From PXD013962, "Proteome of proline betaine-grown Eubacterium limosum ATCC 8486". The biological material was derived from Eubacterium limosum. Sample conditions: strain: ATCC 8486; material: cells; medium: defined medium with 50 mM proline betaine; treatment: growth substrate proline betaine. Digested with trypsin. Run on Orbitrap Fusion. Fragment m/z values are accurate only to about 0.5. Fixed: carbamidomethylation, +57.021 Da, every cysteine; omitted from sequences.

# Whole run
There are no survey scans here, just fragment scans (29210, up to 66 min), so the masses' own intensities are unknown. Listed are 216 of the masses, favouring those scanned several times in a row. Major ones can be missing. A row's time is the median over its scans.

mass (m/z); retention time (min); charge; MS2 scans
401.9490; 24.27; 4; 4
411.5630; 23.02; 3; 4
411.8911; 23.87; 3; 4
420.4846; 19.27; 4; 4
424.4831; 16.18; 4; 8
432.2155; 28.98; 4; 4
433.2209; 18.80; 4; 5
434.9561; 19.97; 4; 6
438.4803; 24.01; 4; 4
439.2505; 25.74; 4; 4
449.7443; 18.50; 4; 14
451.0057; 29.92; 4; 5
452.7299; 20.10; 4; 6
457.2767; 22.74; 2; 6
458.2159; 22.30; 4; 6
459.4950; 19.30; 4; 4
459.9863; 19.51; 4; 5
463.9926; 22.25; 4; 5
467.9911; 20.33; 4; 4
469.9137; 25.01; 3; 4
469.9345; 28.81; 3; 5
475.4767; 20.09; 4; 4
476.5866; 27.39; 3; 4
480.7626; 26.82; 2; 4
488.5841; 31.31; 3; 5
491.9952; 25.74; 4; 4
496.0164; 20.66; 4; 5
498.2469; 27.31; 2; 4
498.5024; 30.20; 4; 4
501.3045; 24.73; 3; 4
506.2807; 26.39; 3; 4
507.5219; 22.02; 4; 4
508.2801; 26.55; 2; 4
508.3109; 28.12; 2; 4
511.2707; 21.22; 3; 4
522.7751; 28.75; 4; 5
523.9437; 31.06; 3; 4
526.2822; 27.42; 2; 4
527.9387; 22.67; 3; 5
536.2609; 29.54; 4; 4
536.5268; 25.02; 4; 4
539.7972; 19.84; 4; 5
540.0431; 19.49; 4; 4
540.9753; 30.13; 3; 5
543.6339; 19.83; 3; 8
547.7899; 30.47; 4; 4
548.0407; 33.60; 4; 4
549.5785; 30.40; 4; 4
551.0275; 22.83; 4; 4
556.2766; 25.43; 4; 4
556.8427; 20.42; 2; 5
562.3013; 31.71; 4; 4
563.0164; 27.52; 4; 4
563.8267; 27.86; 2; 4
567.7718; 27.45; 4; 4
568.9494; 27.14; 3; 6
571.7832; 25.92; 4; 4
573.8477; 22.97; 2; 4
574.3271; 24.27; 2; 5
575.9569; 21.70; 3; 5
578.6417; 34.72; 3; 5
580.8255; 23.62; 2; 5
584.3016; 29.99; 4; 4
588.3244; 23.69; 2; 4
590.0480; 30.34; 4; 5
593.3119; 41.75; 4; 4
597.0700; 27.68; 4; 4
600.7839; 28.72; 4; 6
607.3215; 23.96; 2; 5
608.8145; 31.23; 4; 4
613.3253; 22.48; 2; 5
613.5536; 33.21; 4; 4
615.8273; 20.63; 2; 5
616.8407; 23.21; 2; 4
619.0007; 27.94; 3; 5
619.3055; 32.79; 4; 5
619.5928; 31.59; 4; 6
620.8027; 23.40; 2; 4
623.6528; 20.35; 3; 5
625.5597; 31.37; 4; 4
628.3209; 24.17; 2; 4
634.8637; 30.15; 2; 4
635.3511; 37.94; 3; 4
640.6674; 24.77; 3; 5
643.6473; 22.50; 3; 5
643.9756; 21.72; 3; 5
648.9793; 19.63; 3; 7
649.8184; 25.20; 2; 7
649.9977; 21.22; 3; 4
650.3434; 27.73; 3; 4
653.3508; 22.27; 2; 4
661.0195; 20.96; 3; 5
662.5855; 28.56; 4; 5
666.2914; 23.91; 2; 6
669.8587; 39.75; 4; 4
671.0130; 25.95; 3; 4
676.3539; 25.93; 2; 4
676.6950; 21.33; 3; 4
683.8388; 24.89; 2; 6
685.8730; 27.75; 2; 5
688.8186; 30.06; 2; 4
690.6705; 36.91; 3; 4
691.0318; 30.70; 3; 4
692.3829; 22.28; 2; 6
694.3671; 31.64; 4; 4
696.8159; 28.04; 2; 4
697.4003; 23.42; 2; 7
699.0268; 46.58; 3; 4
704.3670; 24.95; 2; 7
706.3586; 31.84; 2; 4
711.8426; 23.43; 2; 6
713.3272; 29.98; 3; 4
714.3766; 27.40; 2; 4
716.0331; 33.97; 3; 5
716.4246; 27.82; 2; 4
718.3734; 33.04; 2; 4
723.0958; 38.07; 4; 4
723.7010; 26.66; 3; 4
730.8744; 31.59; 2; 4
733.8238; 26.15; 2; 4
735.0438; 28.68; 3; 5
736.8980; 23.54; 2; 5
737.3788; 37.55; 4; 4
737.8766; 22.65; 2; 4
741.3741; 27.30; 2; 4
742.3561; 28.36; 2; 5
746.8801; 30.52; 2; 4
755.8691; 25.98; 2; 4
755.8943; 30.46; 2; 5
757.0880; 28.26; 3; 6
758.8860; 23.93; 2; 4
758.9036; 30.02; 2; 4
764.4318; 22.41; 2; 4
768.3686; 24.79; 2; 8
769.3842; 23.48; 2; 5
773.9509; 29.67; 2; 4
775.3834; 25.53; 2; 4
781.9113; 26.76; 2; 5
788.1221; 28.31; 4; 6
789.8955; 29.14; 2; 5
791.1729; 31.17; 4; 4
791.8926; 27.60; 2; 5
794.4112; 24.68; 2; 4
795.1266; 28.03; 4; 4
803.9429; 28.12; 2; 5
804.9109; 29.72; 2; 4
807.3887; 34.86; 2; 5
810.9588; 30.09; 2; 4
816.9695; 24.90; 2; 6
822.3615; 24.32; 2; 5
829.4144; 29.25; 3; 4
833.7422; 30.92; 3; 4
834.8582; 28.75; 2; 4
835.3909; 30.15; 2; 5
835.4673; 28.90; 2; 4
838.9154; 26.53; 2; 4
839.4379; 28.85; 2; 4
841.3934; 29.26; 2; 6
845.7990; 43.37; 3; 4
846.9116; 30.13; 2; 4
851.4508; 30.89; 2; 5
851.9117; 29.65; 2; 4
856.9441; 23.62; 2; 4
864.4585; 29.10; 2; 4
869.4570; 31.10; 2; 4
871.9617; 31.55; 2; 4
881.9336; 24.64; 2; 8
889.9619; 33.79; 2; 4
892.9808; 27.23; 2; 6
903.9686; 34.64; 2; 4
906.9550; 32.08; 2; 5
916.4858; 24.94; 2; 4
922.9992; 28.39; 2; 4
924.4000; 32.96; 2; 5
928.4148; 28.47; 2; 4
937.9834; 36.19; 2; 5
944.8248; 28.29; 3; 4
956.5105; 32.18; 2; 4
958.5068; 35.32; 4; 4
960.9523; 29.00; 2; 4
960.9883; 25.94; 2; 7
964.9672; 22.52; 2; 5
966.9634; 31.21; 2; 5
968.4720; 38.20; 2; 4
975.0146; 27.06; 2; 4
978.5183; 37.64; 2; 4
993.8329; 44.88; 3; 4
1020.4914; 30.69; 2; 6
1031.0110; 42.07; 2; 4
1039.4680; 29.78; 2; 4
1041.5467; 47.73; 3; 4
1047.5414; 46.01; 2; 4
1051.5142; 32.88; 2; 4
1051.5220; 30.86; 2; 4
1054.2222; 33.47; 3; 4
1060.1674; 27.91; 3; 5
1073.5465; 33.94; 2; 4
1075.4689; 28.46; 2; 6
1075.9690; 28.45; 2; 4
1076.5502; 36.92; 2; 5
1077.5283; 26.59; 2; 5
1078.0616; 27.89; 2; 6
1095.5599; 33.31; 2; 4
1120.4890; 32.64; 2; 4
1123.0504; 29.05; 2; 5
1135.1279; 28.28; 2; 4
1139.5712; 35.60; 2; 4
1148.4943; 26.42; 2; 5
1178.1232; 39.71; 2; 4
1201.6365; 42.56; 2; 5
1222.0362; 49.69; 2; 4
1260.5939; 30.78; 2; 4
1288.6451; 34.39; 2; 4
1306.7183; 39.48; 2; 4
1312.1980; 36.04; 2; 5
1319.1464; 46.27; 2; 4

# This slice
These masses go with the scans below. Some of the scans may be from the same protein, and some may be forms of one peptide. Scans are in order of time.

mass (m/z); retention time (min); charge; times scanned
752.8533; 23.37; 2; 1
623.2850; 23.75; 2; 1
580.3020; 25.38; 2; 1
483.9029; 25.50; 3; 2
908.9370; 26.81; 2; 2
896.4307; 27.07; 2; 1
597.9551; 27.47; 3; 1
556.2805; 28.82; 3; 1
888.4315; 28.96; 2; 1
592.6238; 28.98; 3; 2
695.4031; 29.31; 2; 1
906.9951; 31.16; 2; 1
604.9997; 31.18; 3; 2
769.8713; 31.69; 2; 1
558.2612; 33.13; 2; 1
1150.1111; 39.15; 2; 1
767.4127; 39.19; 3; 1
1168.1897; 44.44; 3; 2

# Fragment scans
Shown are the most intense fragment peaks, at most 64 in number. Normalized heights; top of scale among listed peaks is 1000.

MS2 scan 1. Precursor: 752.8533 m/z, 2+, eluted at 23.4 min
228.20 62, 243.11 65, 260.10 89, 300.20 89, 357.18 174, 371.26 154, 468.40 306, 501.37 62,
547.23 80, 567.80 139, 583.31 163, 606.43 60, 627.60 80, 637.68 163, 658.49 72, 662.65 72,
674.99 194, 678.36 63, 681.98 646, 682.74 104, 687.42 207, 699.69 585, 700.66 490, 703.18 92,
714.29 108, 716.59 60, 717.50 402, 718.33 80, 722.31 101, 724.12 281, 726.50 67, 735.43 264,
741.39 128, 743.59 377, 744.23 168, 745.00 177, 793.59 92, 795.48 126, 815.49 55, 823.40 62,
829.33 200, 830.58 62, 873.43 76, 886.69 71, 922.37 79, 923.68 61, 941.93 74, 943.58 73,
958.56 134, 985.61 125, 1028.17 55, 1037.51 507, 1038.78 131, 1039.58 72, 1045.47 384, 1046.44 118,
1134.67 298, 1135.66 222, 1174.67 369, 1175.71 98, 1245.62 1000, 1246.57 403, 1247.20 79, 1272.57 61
Sequence: MKAESEFVDYASK - 0.99
Explained peaks: [(243.11, "b2-NH3"), (260.10, "b2"), (468.40, "y4"), (547.23, "b5"), (583.31, "y5"), (658.49, "b6-H2O"), (678.36, "y12-H2O(2+)"), (687.42, "y12(2+)"), (743.59, "precursor-H2O(2+)"), (823.40, "b7"), (829.33, "y7"), (922.37, "b8"), (958.56, "y8"), (1037.51, "b9"), (1045.47, "y9"), (1046.44, "y9 isotope"), (1174.67, "y10"), (1175.71, "y10 isotope"), (1245.62, "y11"), (1246.57, "y11 isotope")]

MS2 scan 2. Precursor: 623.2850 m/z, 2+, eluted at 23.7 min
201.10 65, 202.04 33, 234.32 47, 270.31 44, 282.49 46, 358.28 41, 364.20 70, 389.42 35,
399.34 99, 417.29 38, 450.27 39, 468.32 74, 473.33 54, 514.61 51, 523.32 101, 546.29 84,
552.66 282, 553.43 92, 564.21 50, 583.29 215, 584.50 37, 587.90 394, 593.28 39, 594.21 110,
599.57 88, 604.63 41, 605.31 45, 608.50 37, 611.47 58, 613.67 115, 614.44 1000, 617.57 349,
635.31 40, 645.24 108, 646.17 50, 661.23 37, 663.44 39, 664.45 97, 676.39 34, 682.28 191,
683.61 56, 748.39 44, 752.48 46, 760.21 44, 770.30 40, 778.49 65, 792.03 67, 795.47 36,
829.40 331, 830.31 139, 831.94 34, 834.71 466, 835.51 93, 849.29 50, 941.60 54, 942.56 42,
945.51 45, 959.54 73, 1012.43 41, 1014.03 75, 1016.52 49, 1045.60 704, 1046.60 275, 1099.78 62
Relative to scan 1, the neutral mass is about 259.14 Da lighter. Recurring here: scan 1's y4, y5, y7 and y9. Moved by the same mass: that scan's b7 to 564.21 (b5 here), b8 to 663.44 (b6 here), b9 to 778.49 (b7 here).
Sequence: AESEFVDYASK - 0.99
Explained peaks: [(201.10, "b2"), (234.32, "y2"), (399.34, "b4-H2O"), (417.29, "b4"), (450.27, "y4-H2O"), (468.32, "y4"), (523.32, "y9(2+)"), (546.29, "b5-H2O"), (564.21, "b5"), (583.29, "y5"), (587.90, "y10(2+)"), (614.44, "precursor-H2O(2+)"), (635.31, "a6"), (645.24, "b6-H2O"), (646.17, "b6-H2O isotope"), (663.44, "b6"), (664.45, "y6-H2O"), (682.28, "y6"), (760.21, "b7-H2O"), (778.49, "b7"), (829.40, "y7"), (830.31, "y7 isotope"), (1012.43, "b9"), (1045.60, "y9"), (1046.60, "y9 isotope")]

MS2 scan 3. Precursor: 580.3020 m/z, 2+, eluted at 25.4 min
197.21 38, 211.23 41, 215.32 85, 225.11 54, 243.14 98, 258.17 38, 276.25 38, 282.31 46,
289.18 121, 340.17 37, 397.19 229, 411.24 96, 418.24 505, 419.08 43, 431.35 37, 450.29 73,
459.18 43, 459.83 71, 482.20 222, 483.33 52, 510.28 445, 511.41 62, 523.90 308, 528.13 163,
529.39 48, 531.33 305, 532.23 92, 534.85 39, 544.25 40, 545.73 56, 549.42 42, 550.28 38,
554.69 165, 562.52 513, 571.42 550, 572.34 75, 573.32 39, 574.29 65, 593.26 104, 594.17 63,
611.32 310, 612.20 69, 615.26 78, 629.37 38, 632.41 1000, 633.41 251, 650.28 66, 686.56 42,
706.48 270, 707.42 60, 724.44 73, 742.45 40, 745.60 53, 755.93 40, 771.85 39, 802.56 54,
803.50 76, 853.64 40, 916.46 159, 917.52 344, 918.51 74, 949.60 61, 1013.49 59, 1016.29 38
Sequence: EIDGLTIENR - 0.99
Explained peaks: [(215.32, "a2"), (225.11, "b2-H2O"), (243.14, "b2"), (289.18, "y2"), (340.17, "b3-H2O"), (397.19, "b4-H2O"), (418.24, "y3"), (419.08, "y3 isotope"), (510.28, "b5-H2O"), (511.41, "b5-H2O isotope"), (531.33, "y4"), (532.23, "y4 isotope"), (571.42, "precursor-H2O(2+)"), (611.32, "b6-H2O"), (612.20, "b6-H2O isotope"), (615.26, "y5-NH3"), (629.37, "b6"), (632.41, "y5"), (633.41, "y5 isotope"), (724.44, "b7-H2O"), (742.45, "b7"), (802.56, "y7"), (917.52, "y8"), (918.51, "y8 isotope"), (1013.49, "y9-NH3")]

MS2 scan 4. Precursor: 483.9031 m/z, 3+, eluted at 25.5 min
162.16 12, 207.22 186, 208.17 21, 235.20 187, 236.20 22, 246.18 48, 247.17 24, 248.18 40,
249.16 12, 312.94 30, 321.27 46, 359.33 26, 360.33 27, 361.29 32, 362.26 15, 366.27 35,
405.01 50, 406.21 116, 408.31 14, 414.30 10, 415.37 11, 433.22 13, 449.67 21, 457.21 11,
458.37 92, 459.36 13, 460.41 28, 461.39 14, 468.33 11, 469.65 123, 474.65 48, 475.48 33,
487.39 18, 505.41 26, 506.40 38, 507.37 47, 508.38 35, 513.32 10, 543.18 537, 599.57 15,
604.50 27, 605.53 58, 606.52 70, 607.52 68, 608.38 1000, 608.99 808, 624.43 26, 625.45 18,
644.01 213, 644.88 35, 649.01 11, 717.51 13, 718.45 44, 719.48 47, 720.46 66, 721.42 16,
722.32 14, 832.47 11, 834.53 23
Sequence: YAMFEAIHGSAPR - 0.99
Explained peaks: [(207.22, "a2"), (235.20, "b2"), (366.27, "b3"), (406.21, "y11(3+)"), (469.65, "y9(2+)"), (543.18, "y10(2+)"), (608.38, "y11(2+)"), (644.01, "y12(2+)")]

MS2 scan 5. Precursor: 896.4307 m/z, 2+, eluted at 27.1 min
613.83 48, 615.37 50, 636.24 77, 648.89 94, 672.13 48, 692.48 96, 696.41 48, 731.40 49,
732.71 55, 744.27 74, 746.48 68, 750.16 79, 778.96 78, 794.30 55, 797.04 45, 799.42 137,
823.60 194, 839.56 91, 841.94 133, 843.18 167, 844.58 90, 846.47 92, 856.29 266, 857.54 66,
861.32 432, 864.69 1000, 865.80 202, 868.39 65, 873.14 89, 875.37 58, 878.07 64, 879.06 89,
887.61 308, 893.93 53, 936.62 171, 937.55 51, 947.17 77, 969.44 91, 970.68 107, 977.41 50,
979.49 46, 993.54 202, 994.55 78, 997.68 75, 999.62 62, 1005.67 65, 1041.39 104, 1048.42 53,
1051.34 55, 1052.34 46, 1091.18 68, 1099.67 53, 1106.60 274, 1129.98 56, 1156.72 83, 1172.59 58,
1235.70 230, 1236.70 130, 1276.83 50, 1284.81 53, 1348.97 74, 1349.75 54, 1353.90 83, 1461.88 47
Sequence: AAGMLLEHIGYM[Oxidation]NEAR - 0.99
Explained peaks: [(636.24, "y5"), (731.40, "y12(2+)"), (797.04, "y13(2+)"), (799.42, "y6"), (823.60, "b8"), (839.56, "y7-NH3"), (856.29, "y7"), (861.32, "y15(2+)"), (887.61, "precursor-H2O(2+)"), (936.62, "b9"), (937.55, "b9 isotope"), (969.44, "y8"), (993.54, "b10"), (994.55, "b10 isotope"), (1106.60, "y9"), (1156.72, "b11"), (1235.70, "y10"), (1236.70, "y10 isotope"), (1461.88, "y12")]

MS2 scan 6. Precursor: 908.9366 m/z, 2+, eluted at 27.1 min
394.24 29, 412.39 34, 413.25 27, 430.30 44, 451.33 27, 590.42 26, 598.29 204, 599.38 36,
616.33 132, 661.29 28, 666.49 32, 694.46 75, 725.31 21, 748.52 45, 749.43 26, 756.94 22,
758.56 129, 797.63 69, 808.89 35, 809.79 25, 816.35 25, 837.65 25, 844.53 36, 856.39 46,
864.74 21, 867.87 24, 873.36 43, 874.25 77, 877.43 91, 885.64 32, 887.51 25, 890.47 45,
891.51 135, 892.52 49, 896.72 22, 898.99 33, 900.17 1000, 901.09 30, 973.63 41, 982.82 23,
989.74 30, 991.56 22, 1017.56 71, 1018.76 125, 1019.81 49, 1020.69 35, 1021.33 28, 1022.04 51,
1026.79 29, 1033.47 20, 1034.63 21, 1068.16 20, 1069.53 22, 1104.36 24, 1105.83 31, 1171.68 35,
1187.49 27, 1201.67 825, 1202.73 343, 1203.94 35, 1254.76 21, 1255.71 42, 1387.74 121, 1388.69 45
Sequence: EGDKWPNIESANVAMR - 0.99
Explained peaks: [(430.30, "b4"), (590.42, "y5"), (598.29, "b5-H2O"), (616.33, "b5"), (661.29, "y6"), (694.46, "y12(2+)"), (748.52, "y7"), (749.43, "y7 isotope"), (758.56, "y13(2+)"), (844.53, "y15(2+)"), (877.43, "y8"), (900.17, "precursor-H2O(2+)"), (973.63, "y9-NH3"), (1069.53, "b9"), (1201.67, "y11"), (1202.73, "y11 isotope"), (1387.74, "y12"), (1388.69, "y12 isotope")]

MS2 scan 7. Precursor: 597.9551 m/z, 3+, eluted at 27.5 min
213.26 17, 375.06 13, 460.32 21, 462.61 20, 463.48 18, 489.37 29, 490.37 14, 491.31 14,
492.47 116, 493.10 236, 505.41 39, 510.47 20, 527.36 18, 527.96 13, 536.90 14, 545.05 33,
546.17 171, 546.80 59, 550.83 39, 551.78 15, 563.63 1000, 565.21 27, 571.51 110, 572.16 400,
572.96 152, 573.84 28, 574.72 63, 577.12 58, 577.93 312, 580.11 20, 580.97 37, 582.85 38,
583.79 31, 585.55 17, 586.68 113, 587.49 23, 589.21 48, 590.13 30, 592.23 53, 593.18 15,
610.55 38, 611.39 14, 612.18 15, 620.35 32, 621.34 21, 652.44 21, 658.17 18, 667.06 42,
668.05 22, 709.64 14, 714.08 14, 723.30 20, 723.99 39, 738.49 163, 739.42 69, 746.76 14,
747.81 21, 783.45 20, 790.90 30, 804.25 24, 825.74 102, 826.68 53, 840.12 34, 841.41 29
Sequence: AAGM[Oxidation]LLEHIGYMNEAR - 0.99
Explained peaks: [(460.32, "b5"), (489.37, "y4"), (505.41, "b10(2+)"), (546.17, "y9(2+)"), (577.93, "b11-H2O(2+)"), (586.68, "b11(2+)"), (620.35, "y5"), (652.44, "b12(2+)"), (667.06, "y11(2+)"), (783.45, "y6"), (825.74, "y14(2+)")]

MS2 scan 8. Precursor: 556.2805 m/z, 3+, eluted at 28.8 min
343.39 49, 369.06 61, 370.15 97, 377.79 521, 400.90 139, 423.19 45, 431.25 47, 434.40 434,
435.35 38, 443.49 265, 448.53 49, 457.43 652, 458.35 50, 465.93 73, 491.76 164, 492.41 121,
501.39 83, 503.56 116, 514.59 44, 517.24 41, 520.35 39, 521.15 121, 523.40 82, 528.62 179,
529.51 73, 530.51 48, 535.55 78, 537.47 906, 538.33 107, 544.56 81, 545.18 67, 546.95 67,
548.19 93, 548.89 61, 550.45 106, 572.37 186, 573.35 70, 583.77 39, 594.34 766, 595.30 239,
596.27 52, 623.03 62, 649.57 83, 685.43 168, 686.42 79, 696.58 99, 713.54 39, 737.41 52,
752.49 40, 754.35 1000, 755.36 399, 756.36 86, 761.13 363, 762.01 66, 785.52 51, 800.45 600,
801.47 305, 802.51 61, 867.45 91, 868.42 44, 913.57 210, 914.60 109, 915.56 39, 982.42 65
Sequence: KLQMALDICGNFEK - 0.99
Explained peaks: [(370.15, "b3"), (377.79, "y6(2+)"), (400.90, "b7(2+)"), (423.19, "y3"), (434.40, "y7(2+)"), (457.43, "b8(2+)"), (491.76, "y8(2+)"), (501.39, "b4"), (537.47, "b9(2+)"), (548.19, "y9(2+)"), (550.45, "precursor-H2O(3+)"), (572.37, "b5"), (573.35, "b5 isotope"), (583.77, "y10(2+)"), (594.34, "y5"), (595.30, "y5 isotope"), (623.03, "b11(2+)"), (649.57, "y11(2+)"), (685.43, "b6"), (686.42, "b6 isotope"), (696.58, "b12(2+)"), (713.54, "y12(2+)"), (754.35, "y6"), (755.36, "y6 isotope"), (761.13, "b13(2+)"), (800.45, "b7"), (801.47, "b7 isotope"), (867.45, "y7"), (868.42, "y7 isotope"), (913.57, "b8"), (914.60, "b8 isotope"), (982.42, "y8")]

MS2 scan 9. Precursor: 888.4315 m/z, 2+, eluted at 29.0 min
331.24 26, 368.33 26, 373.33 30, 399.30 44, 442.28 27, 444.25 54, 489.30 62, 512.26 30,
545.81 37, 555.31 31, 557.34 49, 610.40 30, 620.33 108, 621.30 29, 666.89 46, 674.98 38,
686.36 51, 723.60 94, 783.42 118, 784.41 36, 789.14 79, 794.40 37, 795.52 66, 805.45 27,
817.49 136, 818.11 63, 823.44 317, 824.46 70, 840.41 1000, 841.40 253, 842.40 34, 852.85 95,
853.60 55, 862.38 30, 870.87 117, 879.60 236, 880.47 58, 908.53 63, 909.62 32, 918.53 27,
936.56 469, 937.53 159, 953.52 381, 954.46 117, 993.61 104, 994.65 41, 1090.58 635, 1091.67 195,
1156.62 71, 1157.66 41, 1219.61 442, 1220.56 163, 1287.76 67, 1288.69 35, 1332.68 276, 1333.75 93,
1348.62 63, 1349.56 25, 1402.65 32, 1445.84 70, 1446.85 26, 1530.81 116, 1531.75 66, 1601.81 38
Relative to scan 7, this peptide measures about 16.00 Da lighter. Shared peaks include scan 7's y4, y5, y6, y9(2+) and y11(2+). Moved by the same mass, divided by the ion's charge: scan 7's b5 to 444.25, y14(2+) to 817.49.
Sequence: AAGMLLEHIGYMNEAR - 0.99
Explained peaks: [(331.24, "b4"), (444.25, "b5"), (489.30, "y4"), (545.81, "y9(2+)"), (557.34, "b6"), (610.40, "y10(2+)"), (620.33, "y5"), (621.30, "y5 isotope"), (666.89, "y11(2+)"), (686.36, "b7"), (723.60, "y12(2+)"), (783.42, "y6"), (784.41, "y6 isotope"), (789.14, "y13(2+)"), (795.52, "a8"), (805.45, "b8-H2O"), (817.49, "y14(2+)"), (823.44, "b8"), (824.46, "b8 isotope"), (840.41, "y7"), (841.40, "y7 isotope"), (852.85, "y15(2+)"), (879.60, "precursor-H2O(2+)"), (908.53, "a9"), (918.53, "b9-H2O"), (936.56, "b9"), (937.53, "b9 isotope"), (953.52, "y8"), (954.46, "y8 isotope"), (993.61, "b10"), (994.65, "b10 isotope"), (1090.58, "y9"), (1091.67, "y9 isotope"), (1156.62, "b11"), (1157.66, "b11 isotope"), (1219.61, "y10"), (1220.56, "y10 isotope"), (1287.76, "b12"), (1288.69, "b12 isotope"), (1332.68, "y11"), (1333.75, "y11 isotope"), (1445.84, "y12"), (1446.85, "y12 isotope"), (1530.81, "b14"), (1531.75, "b14 isotope"), (1601.81, "b15")]

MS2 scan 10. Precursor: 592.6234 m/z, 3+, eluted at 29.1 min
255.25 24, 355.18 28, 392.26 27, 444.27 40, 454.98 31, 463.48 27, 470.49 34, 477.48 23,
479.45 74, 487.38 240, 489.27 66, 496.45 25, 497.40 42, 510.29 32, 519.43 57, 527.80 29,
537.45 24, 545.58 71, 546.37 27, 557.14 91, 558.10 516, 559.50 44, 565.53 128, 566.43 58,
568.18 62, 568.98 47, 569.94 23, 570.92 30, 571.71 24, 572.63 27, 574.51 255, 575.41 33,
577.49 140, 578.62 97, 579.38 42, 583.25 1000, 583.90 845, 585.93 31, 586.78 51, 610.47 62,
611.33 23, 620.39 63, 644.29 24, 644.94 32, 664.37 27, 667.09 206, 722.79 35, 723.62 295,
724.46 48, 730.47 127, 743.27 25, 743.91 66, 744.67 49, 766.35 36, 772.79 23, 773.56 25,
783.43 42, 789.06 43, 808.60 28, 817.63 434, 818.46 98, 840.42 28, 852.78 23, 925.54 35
The same neutral mass as scan 9, in a different charge state and at about the same time. Shared peaks include scan 9's b6, y4, y5, y6, y7, y11(2+), y12(2+) and y14(2+).
Sequence: AAGMLLEHIGYMNEAR - 0.99
Explained peaks: [(444.27, "b5"), (489.27, "y4"), (557.14, "b6"), (620.39, "y5"), (667.09, "y11(2+)"), (723.62, "y12(2+)"), (783.43, "y6"), (817.63, "y14(2+)"), (840.42, "y7")]

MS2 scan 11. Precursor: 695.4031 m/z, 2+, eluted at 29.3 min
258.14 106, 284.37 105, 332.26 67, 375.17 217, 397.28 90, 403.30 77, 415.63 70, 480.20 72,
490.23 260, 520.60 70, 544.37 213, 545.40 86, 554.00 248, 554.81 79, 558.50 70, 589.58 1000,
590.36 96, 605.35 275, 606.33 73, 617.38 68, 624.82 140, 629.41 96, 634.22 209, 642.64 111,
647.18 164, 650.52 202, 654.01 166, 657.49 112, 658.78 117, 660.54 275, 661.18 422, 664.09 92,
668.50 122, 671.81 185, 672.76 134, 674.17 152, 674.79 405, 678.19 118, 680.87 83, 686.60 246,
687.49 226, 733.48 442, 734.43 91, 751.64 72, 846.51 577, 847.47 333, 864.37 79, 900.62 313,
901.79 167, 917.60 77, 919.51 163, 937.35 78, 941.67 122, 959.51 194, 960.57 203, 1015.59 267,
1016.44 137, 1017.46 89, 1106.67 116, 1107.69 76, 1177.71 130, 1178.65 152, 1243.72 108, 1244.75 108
Sequence: VLAFLLKDDVEK - 0.99
Explained peaks: [(258.14, "y2-H2O"), (375.17, "y3"), (403.30, "a4"), (480.20, "y8(2+)"), (490.23, "y4"), (544.37, "b5"), (545.40, "b5 isotope"), (554.00, "y9(2+)"), (589.58, "y10(2+)"), (605.35, "y5"), (606.33, "y5 isotope"), (629.41, "a6"), (657.49, "b6"), (686.60, "precursor-H2O(2+)"), (733.48, "y6"), (734.43, "y6 isotope"), (846.51, "y7"), (847.47, "y7 isotope"), (900.62, "b8"), (901.79, "b8 isotope"), (959.51, "y8"), (1015.59, "b9"), (1016.44, "b9 isotope"), (1106.67, "y9"), (1107.69, "y9 isotope"), (1177.71, "y10"), (1243.72, "b11")]

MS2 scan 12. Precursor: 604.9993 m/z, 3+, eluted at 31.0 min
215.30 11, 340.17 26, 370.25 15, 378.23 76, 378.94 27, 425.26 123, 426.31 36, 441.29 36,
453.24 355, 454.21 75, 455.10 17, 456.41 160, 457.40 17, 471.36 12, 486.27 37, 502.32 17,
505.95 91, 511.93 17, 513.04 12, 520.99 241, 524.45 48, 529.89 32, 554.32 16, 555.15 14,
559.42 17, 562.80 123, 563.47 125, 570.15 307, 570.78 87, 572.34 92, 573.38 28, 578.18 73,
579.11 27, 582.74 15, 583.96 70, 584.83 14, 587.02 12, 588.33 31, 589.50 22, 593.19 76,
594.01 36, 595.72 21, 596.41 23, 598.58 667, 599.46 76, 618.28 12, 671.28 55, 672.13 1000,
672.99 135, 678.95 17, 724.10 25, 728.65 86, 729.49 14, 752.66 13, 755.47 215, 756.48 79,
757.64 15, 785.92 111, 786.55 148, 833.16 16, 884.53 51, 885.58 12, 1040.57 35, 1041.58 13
Sequence: ELDLFANVRPVSVPEK - 0.99
Explained peaks: [(340.17, "b3-H2O"), (378.23, "y7(2+)"), (453.24, "b4-H2O"), (456.41, "y8(2+)"), (505.95, "y9(2+)"), (520.99, "b9-H2O(2+)"), (524.45, "y14(3+)"), (529.89, "b9(2+)"), (562.80, "y10(2+)"), (598.58, "y11(2+)"), (672.13, "y12(2+)"), (728.65, "y13(2+)"), (755.47, "y7"), (756.48, "y7 isotope"), (785.92, "y14(2+)"), (884.53, "b8-H2O"), (885.58, "b8-H2O isotope"), (1040.57, "b9-H2O"), (1041.58, "b9-H2O isotope")]

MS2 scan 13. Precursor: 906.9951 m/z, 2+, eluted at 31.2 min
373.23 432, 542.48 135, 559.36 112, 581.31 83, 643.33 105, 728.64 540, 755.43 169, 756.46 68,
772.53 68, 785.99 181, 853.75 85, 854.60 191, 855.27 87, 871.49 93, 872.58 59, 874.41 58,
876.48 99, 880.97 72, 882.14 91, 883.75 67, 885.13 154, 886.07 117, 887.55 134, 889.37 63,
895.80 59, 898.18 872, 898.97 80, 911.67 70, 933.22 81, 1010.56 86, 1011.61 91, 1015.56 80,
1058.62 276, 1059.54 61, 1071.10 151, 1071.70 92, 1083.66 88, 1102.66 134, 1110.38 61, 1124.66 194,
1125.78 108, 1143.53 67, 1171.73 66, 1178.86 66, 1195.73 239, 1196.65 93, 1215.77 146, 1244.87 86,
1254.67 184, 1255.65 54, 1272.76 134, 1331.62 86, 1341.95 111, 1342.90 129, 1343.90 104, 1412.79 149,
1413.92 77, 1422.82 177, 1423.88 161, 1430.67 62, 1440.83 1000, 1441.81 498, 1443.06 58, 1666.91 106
Same neutral mass as scan 12, in a different charge state and at about the same time. Shared peaks include scan 12's y7, y13(2+) and y14(2+).
Sequence: ELDLFANVRPVSVPEK - 0.99
Explained peaks: [(373.23, "y3"), (559.36, "y5"), (728.64, "y13(2+)"), (755.43, "y7"), (756.46, "y7 isotope"), (785.99, "y14(2+)"), (874.41, "a8"), (898.18, "precursor-H2O(2+)"), (911.67, "y8"), (1010.56, "y9"), (1058.62, "b9"), (1059.54, "b9 isotope"), (1124.66, "y10"), (1125.78, "y10 isotope"), (1195.73, "y11"), (1196.65, "y11 isotope"), (1254.67, "b11"), (1255.65, "b11 isotope"), (1342.90, "y12"), (1343.90, "y12 isotope"), (1412.79, "a13"), (1422.82, "b13-H2O"), (1423.88, "b13-H2O isotope"), (1440.83, "b13"), (1441.81, "b13 isotope"), (1666.91, "b15")]

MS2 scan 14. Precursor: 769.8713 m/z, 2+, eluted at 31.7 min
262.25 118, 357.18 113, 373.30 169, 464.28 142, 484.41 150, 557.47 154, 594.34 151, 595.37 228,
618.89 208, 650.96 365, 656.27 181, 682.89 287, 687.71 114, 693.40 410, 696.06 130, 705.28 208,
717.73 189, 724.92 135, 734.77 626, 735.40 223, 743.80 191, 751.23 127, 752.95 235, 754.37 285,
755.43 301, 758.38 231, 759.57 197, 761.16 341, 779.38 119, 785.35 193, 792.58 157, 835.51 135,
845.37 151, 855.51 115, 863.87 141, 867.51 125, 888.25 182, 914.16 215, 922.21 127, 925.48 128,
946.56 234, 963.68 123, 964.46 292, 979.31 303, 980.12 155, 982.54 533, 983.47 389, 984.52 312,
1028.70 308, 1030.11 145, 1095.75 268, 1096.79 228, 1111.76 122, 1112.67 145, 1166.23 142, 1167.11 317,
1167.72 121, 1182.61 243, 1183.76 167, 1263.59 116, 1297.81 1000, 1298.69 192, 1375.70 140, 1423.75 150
Relative to scan 8, the neutral mass is about 128.09 Da lighter. Recurring here: scan 8's y5, y6, y7 and y8. Shifted by that mass: that scan's b4 to 373.30 (b3 here), b6 to 557.47 (b5 here).
Sequence: LQMALDICGNFEK - 0.99
Explained peaks: [(373.30, "b3"), (557.47, "b5"), (594.34, "y5"), (754.37, "y6"), (761.16, "precursor-H2O(2+)"), (867.51, "y7"), (964.46, "y8-H2O"), (982.54, "y8"), (983.47, "y8 isotope"), (1095.75, "y9"), (1096.79, "y9 isotope"), (1263.59, "b11"), (1297.81, "y11"), (1298.69, "y11 isotope"), (1375.70, "b12-NH3")]

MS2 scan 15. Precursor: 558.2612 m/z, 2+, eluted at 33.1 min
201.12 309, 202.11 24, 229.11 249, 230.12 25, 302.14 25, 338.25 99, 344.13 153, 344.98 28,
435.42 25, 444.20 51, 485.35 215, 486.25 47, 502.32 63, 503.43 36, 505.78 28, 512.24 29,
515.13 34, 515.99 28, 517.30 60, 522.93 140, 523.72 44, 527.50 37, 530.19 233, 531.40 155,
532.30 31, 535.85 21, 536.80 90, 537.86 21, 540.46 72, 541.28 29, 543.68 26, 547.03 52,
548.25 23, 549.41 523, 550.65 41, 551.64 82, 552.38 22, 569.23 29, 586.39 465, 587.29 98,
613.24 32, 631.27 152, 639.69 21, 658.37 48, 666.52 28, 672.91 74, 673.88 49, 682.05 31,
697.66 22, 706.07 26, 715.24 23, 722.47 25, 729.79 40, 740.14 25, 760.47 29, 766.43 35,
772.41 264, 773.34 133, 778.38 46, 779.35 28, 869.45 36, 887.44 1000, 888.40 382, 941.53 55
Sequence: DIDWTFYR - 0.99
Explained peaks: [(201.12, "a2"), (229.11, "b2"), (338.25, "y2"), (344.13, "b3"), (485.35, "y3"), (486.25, "y3 isotope"), (512.24, "b4-H2O"), (530.19, "b4"), (549.41, "precursor-H2O(2+)"), (586.39, "y4"), (587.29, "y4 isotope"), (613.24, "b5-H2O"), (631.27, "b5"), (772.41, "y5"), (773.34, "y5 isotope"), (778.38, "b6"), (779.35, "b6 isotope"), (869.45, "y6-H2O"), (887.44, "y6"), (888.40, "y6 isotope"), (941.53, "b7")]

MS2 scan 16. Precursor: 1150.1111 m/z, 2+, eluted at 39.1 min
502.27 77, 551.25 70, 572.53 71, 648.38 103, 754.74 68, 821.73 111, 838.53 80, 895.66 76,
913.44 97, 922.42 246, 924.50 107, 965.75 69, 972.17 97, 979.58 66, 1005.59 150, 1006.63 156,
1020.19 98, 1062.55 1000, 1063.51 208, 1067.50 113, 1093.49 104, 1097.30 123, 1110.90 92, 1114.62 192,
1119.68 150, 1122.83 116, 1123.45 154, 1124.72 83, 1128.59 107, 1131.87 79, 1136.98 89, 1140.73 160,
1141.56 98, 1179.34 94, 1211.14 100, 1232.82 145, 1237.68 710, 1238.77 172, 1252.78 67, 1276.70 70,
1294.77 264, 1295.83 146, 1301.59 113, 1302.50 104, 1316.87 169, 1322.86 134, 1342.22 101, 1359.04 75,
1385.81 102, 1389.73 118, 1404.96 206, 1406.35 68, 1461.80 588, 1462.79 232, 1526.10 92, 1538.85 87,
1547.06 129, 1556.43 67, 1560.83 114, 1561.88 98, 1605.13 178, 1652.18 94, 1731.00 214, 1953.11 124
Sequence: DQIVIGIVGGDGIGPFITAEAEK - 0.99
Explained peaks: [(551.25, "b5-H2O"), (648.38, "y6"), (838.53, "b8"), (895.66, "b9"), (972.17, "y20(2+)"), (1005.59, "y9"), (1062.55, "y10"), (1063.51, "y10 isotope"), (1067.50, "b11"), (1124.72, "b12"), (1232.82, "y12"), (1237.68, "b13"), (1238.77, "b13 isotope"), (1276.70, "b14-H2O"), (1294.77, "b14"), (1295.83, "b14 isotope"), (1461.80, "y15"), (1462.79, "y15 isotope"), (1538.85, "b16"), (1560.83, "y16"), (1561.88, "y16 isotope"), (1731.00, "y18"), (1953.11, "b20")]

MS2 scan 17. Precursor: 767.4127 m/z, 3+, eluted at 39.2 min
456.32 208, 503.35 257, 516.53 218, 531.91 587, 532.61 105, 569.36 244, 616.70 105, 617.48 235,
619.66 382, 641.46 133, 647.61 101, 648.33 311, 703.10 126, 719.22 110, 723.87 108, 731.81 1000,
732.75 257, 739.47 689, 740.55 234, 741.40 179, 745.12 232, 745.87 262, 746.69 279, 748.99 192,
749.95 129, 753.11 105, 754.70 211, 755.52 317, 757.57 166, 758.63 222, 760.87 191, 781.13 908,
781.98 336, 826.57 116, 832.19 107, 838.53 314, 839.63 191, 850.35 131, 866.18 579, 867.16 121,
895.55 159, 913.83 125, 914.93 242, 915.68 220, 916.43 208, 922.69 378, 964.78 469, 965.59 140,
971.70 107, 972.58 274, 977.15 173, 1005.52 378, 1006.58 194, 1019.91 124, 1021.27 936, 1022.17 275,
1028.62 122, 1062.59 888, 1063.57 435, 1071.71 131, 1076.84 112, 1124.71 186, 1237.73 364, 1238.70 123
Sequence: DQIVIGIVGGDGIGPFITAEAEK with an M+1 precursor - 0.99
Explained peaks: [(456.32, "b4"), (503.35, "y9(2+)"), (531.91, "y10(2+)"), (569.36, "b5"), (619.66, "b13(2+)"), (648.33, "y6"), (703.10, "y14(2+)"), (731.81, "y15(2+)"), (739.47, "b7"), (740.55, "b7 isotope"), (781.13, "y16(2+)"), (826.57, "b17(2+)"), (838.53, "b8"), (839.63, "b8 isotope"), (866.18, "y18(2+)"), (895.55, "b9"), (922.69, "y19(2+)"), (977.15, "b20(2+)"), (1005.52, "y9"), (1006.58, "y9 isotope"), (1028.62, "y21(2+)"), (1062.59, "y10"), (1063.57, "y10 isotope"), (1124.71, "b12"), (1237.73, "b13"), (1238.70, "b13 isotope")]

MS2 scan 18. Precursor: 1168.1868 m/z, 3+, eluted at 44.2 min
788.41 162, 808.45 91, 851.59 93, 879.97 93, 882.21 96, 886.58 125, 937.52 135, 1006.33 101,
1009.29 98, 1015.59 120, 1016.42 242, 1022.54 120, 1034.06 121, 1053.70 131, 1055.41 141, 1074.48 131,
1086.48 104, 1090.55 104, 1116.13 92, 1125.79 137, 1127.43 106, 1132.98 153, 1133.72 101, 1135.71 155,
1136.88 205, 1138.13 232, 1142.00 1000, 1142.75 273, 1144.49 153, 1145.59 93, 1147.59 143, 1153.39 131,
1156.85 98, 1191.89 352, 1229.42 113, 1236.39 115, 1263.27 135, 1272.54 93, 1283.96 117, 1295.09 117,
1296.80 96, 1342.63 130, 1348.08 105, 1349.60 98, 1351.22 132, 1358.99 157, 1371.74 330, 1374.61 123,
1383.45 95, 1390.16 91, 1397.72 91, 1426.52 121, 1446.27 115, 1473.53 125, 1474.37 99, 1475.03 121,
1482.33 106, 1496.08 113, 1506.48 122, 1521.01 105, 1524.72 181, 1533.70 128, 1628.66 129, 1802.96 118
Sequence: DTGATGAEYAEYLMNTLSQDNLEEVFN[Deamidated]SYQK - 0.65 / DTGATGAEYAEYLMNTLSQDNLEEVFNSYQ[Deamidated]K - 0.15 / another sequence or form - 0.20
Explained peaks, taking the likeliest candidate: [(851.59, "y14(2+)"), (886.58, "y7"), (937.52, "b10"), (1009.29, "b19(2+)"), (1015.59, "y8 or y17(2+)"), (1144.49, "y9"), (1145.59, "y9 isotope"), (1229.42, "b12"), (1283.96, "y21(2+)"), (1342.63, "b13"), (1358.99, "b25(2+)"), (1371.74, "y11"), (1473.53, "b14"), (1474.37, "b14 isotope")]

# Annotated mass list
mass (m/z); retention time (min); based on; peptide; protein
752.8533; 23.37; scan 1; MKAESEFVDYASK; Isocitrate dehydrogenase (A0AAC9W3J3)
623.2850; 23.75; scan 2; AESEFVDYASK; Isocitrate dehydrogenase (A0AAC9W3J3)
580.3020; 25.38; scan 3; EIDGLTIENR; Isocitrate dehydrogenase (A0AAC9W3J3)
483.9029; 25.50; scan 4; YAMFEAIHGSAPR; Isocitrate dehydrogenase (A0AAC9W3J3)
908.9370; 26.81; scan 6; EGDKWPNIESANVAMR; Isocitrate dehydrogenase (A0AAC9W3J3)
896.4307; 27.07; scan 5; AAGMLLEHIGYM[Oxidation]NEAR; Isocitrate dehydrogenase (A0AAC9W3J3)
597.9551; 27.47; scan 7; AAGM[Oxidation]LLEHIGYMNEAR; Isocitrate dehydrogenase (A0AAC9W3J3)
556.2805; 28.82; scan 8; KLQMALDICGNFEK; Isocitrate dehydrogenase (A0AAC9W3J3)
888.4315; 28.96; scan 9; AAGMLLEHIGYMNEAR; Isocitrate dehydrogenase (A0AAC9W3J3)
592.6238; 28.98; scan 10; AAGMLLEHIGYMNEAR; Isocitrate dehydrogenase (A0AAC9W3J3)
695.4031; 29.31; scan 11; VLAFLLKDDVEK; Isocitrate dehydrogenase (A0AAC9W3J3)
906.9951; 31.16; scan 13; ELDLFANVRPVSVPEK; Isocitrate dehydrogenase (A0AAC9W3J3)
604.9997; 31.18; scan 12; ELDLFANVRPVSVPEK; Isocitrate dehydrogenase (A0AAC9W3J3)
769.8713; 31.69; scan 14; LQMALDICGNFEK; Isocitrate dehydrogenase (A0AAC9W3J3)
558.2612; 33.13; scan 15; DIDWTFYR; Isocitrate dehydrogenase (A0AAC9W3J3)
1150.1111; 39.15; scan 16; DQIVIGIVGGDGIGPFITAEAEK; Isocitrate dehydrogenase (A0AAC9W3J3)
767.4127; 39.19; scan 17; DQIVIGIVGGDGIGPFITAEAEK with an M+1 precursor; Isocitrate dehydrogenase (A0AAC9W3J3)
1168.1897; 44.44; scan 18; DTGATGAEYAEYLMNTLSQDNLEEVFN[Deamidated]SYQK (uncertain); Isocitrate dehydrogenase (A0AAC9W3J3), if the peptide is right

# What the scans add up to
- Scans 1, 2, 3, 4, 5, 6, 7, 8, 9, 10, 11, 12, 13, 14, 15, 16 and 17: 12 peptides of Isocitrate dehydrogenase (B2M23_14810, A0AAC9W3J3). These scans cover residues 30-77, 84-93, 124-139, 141-164, 304-316 and 334-363 of its 401 residues. Scan 18 may belong here too.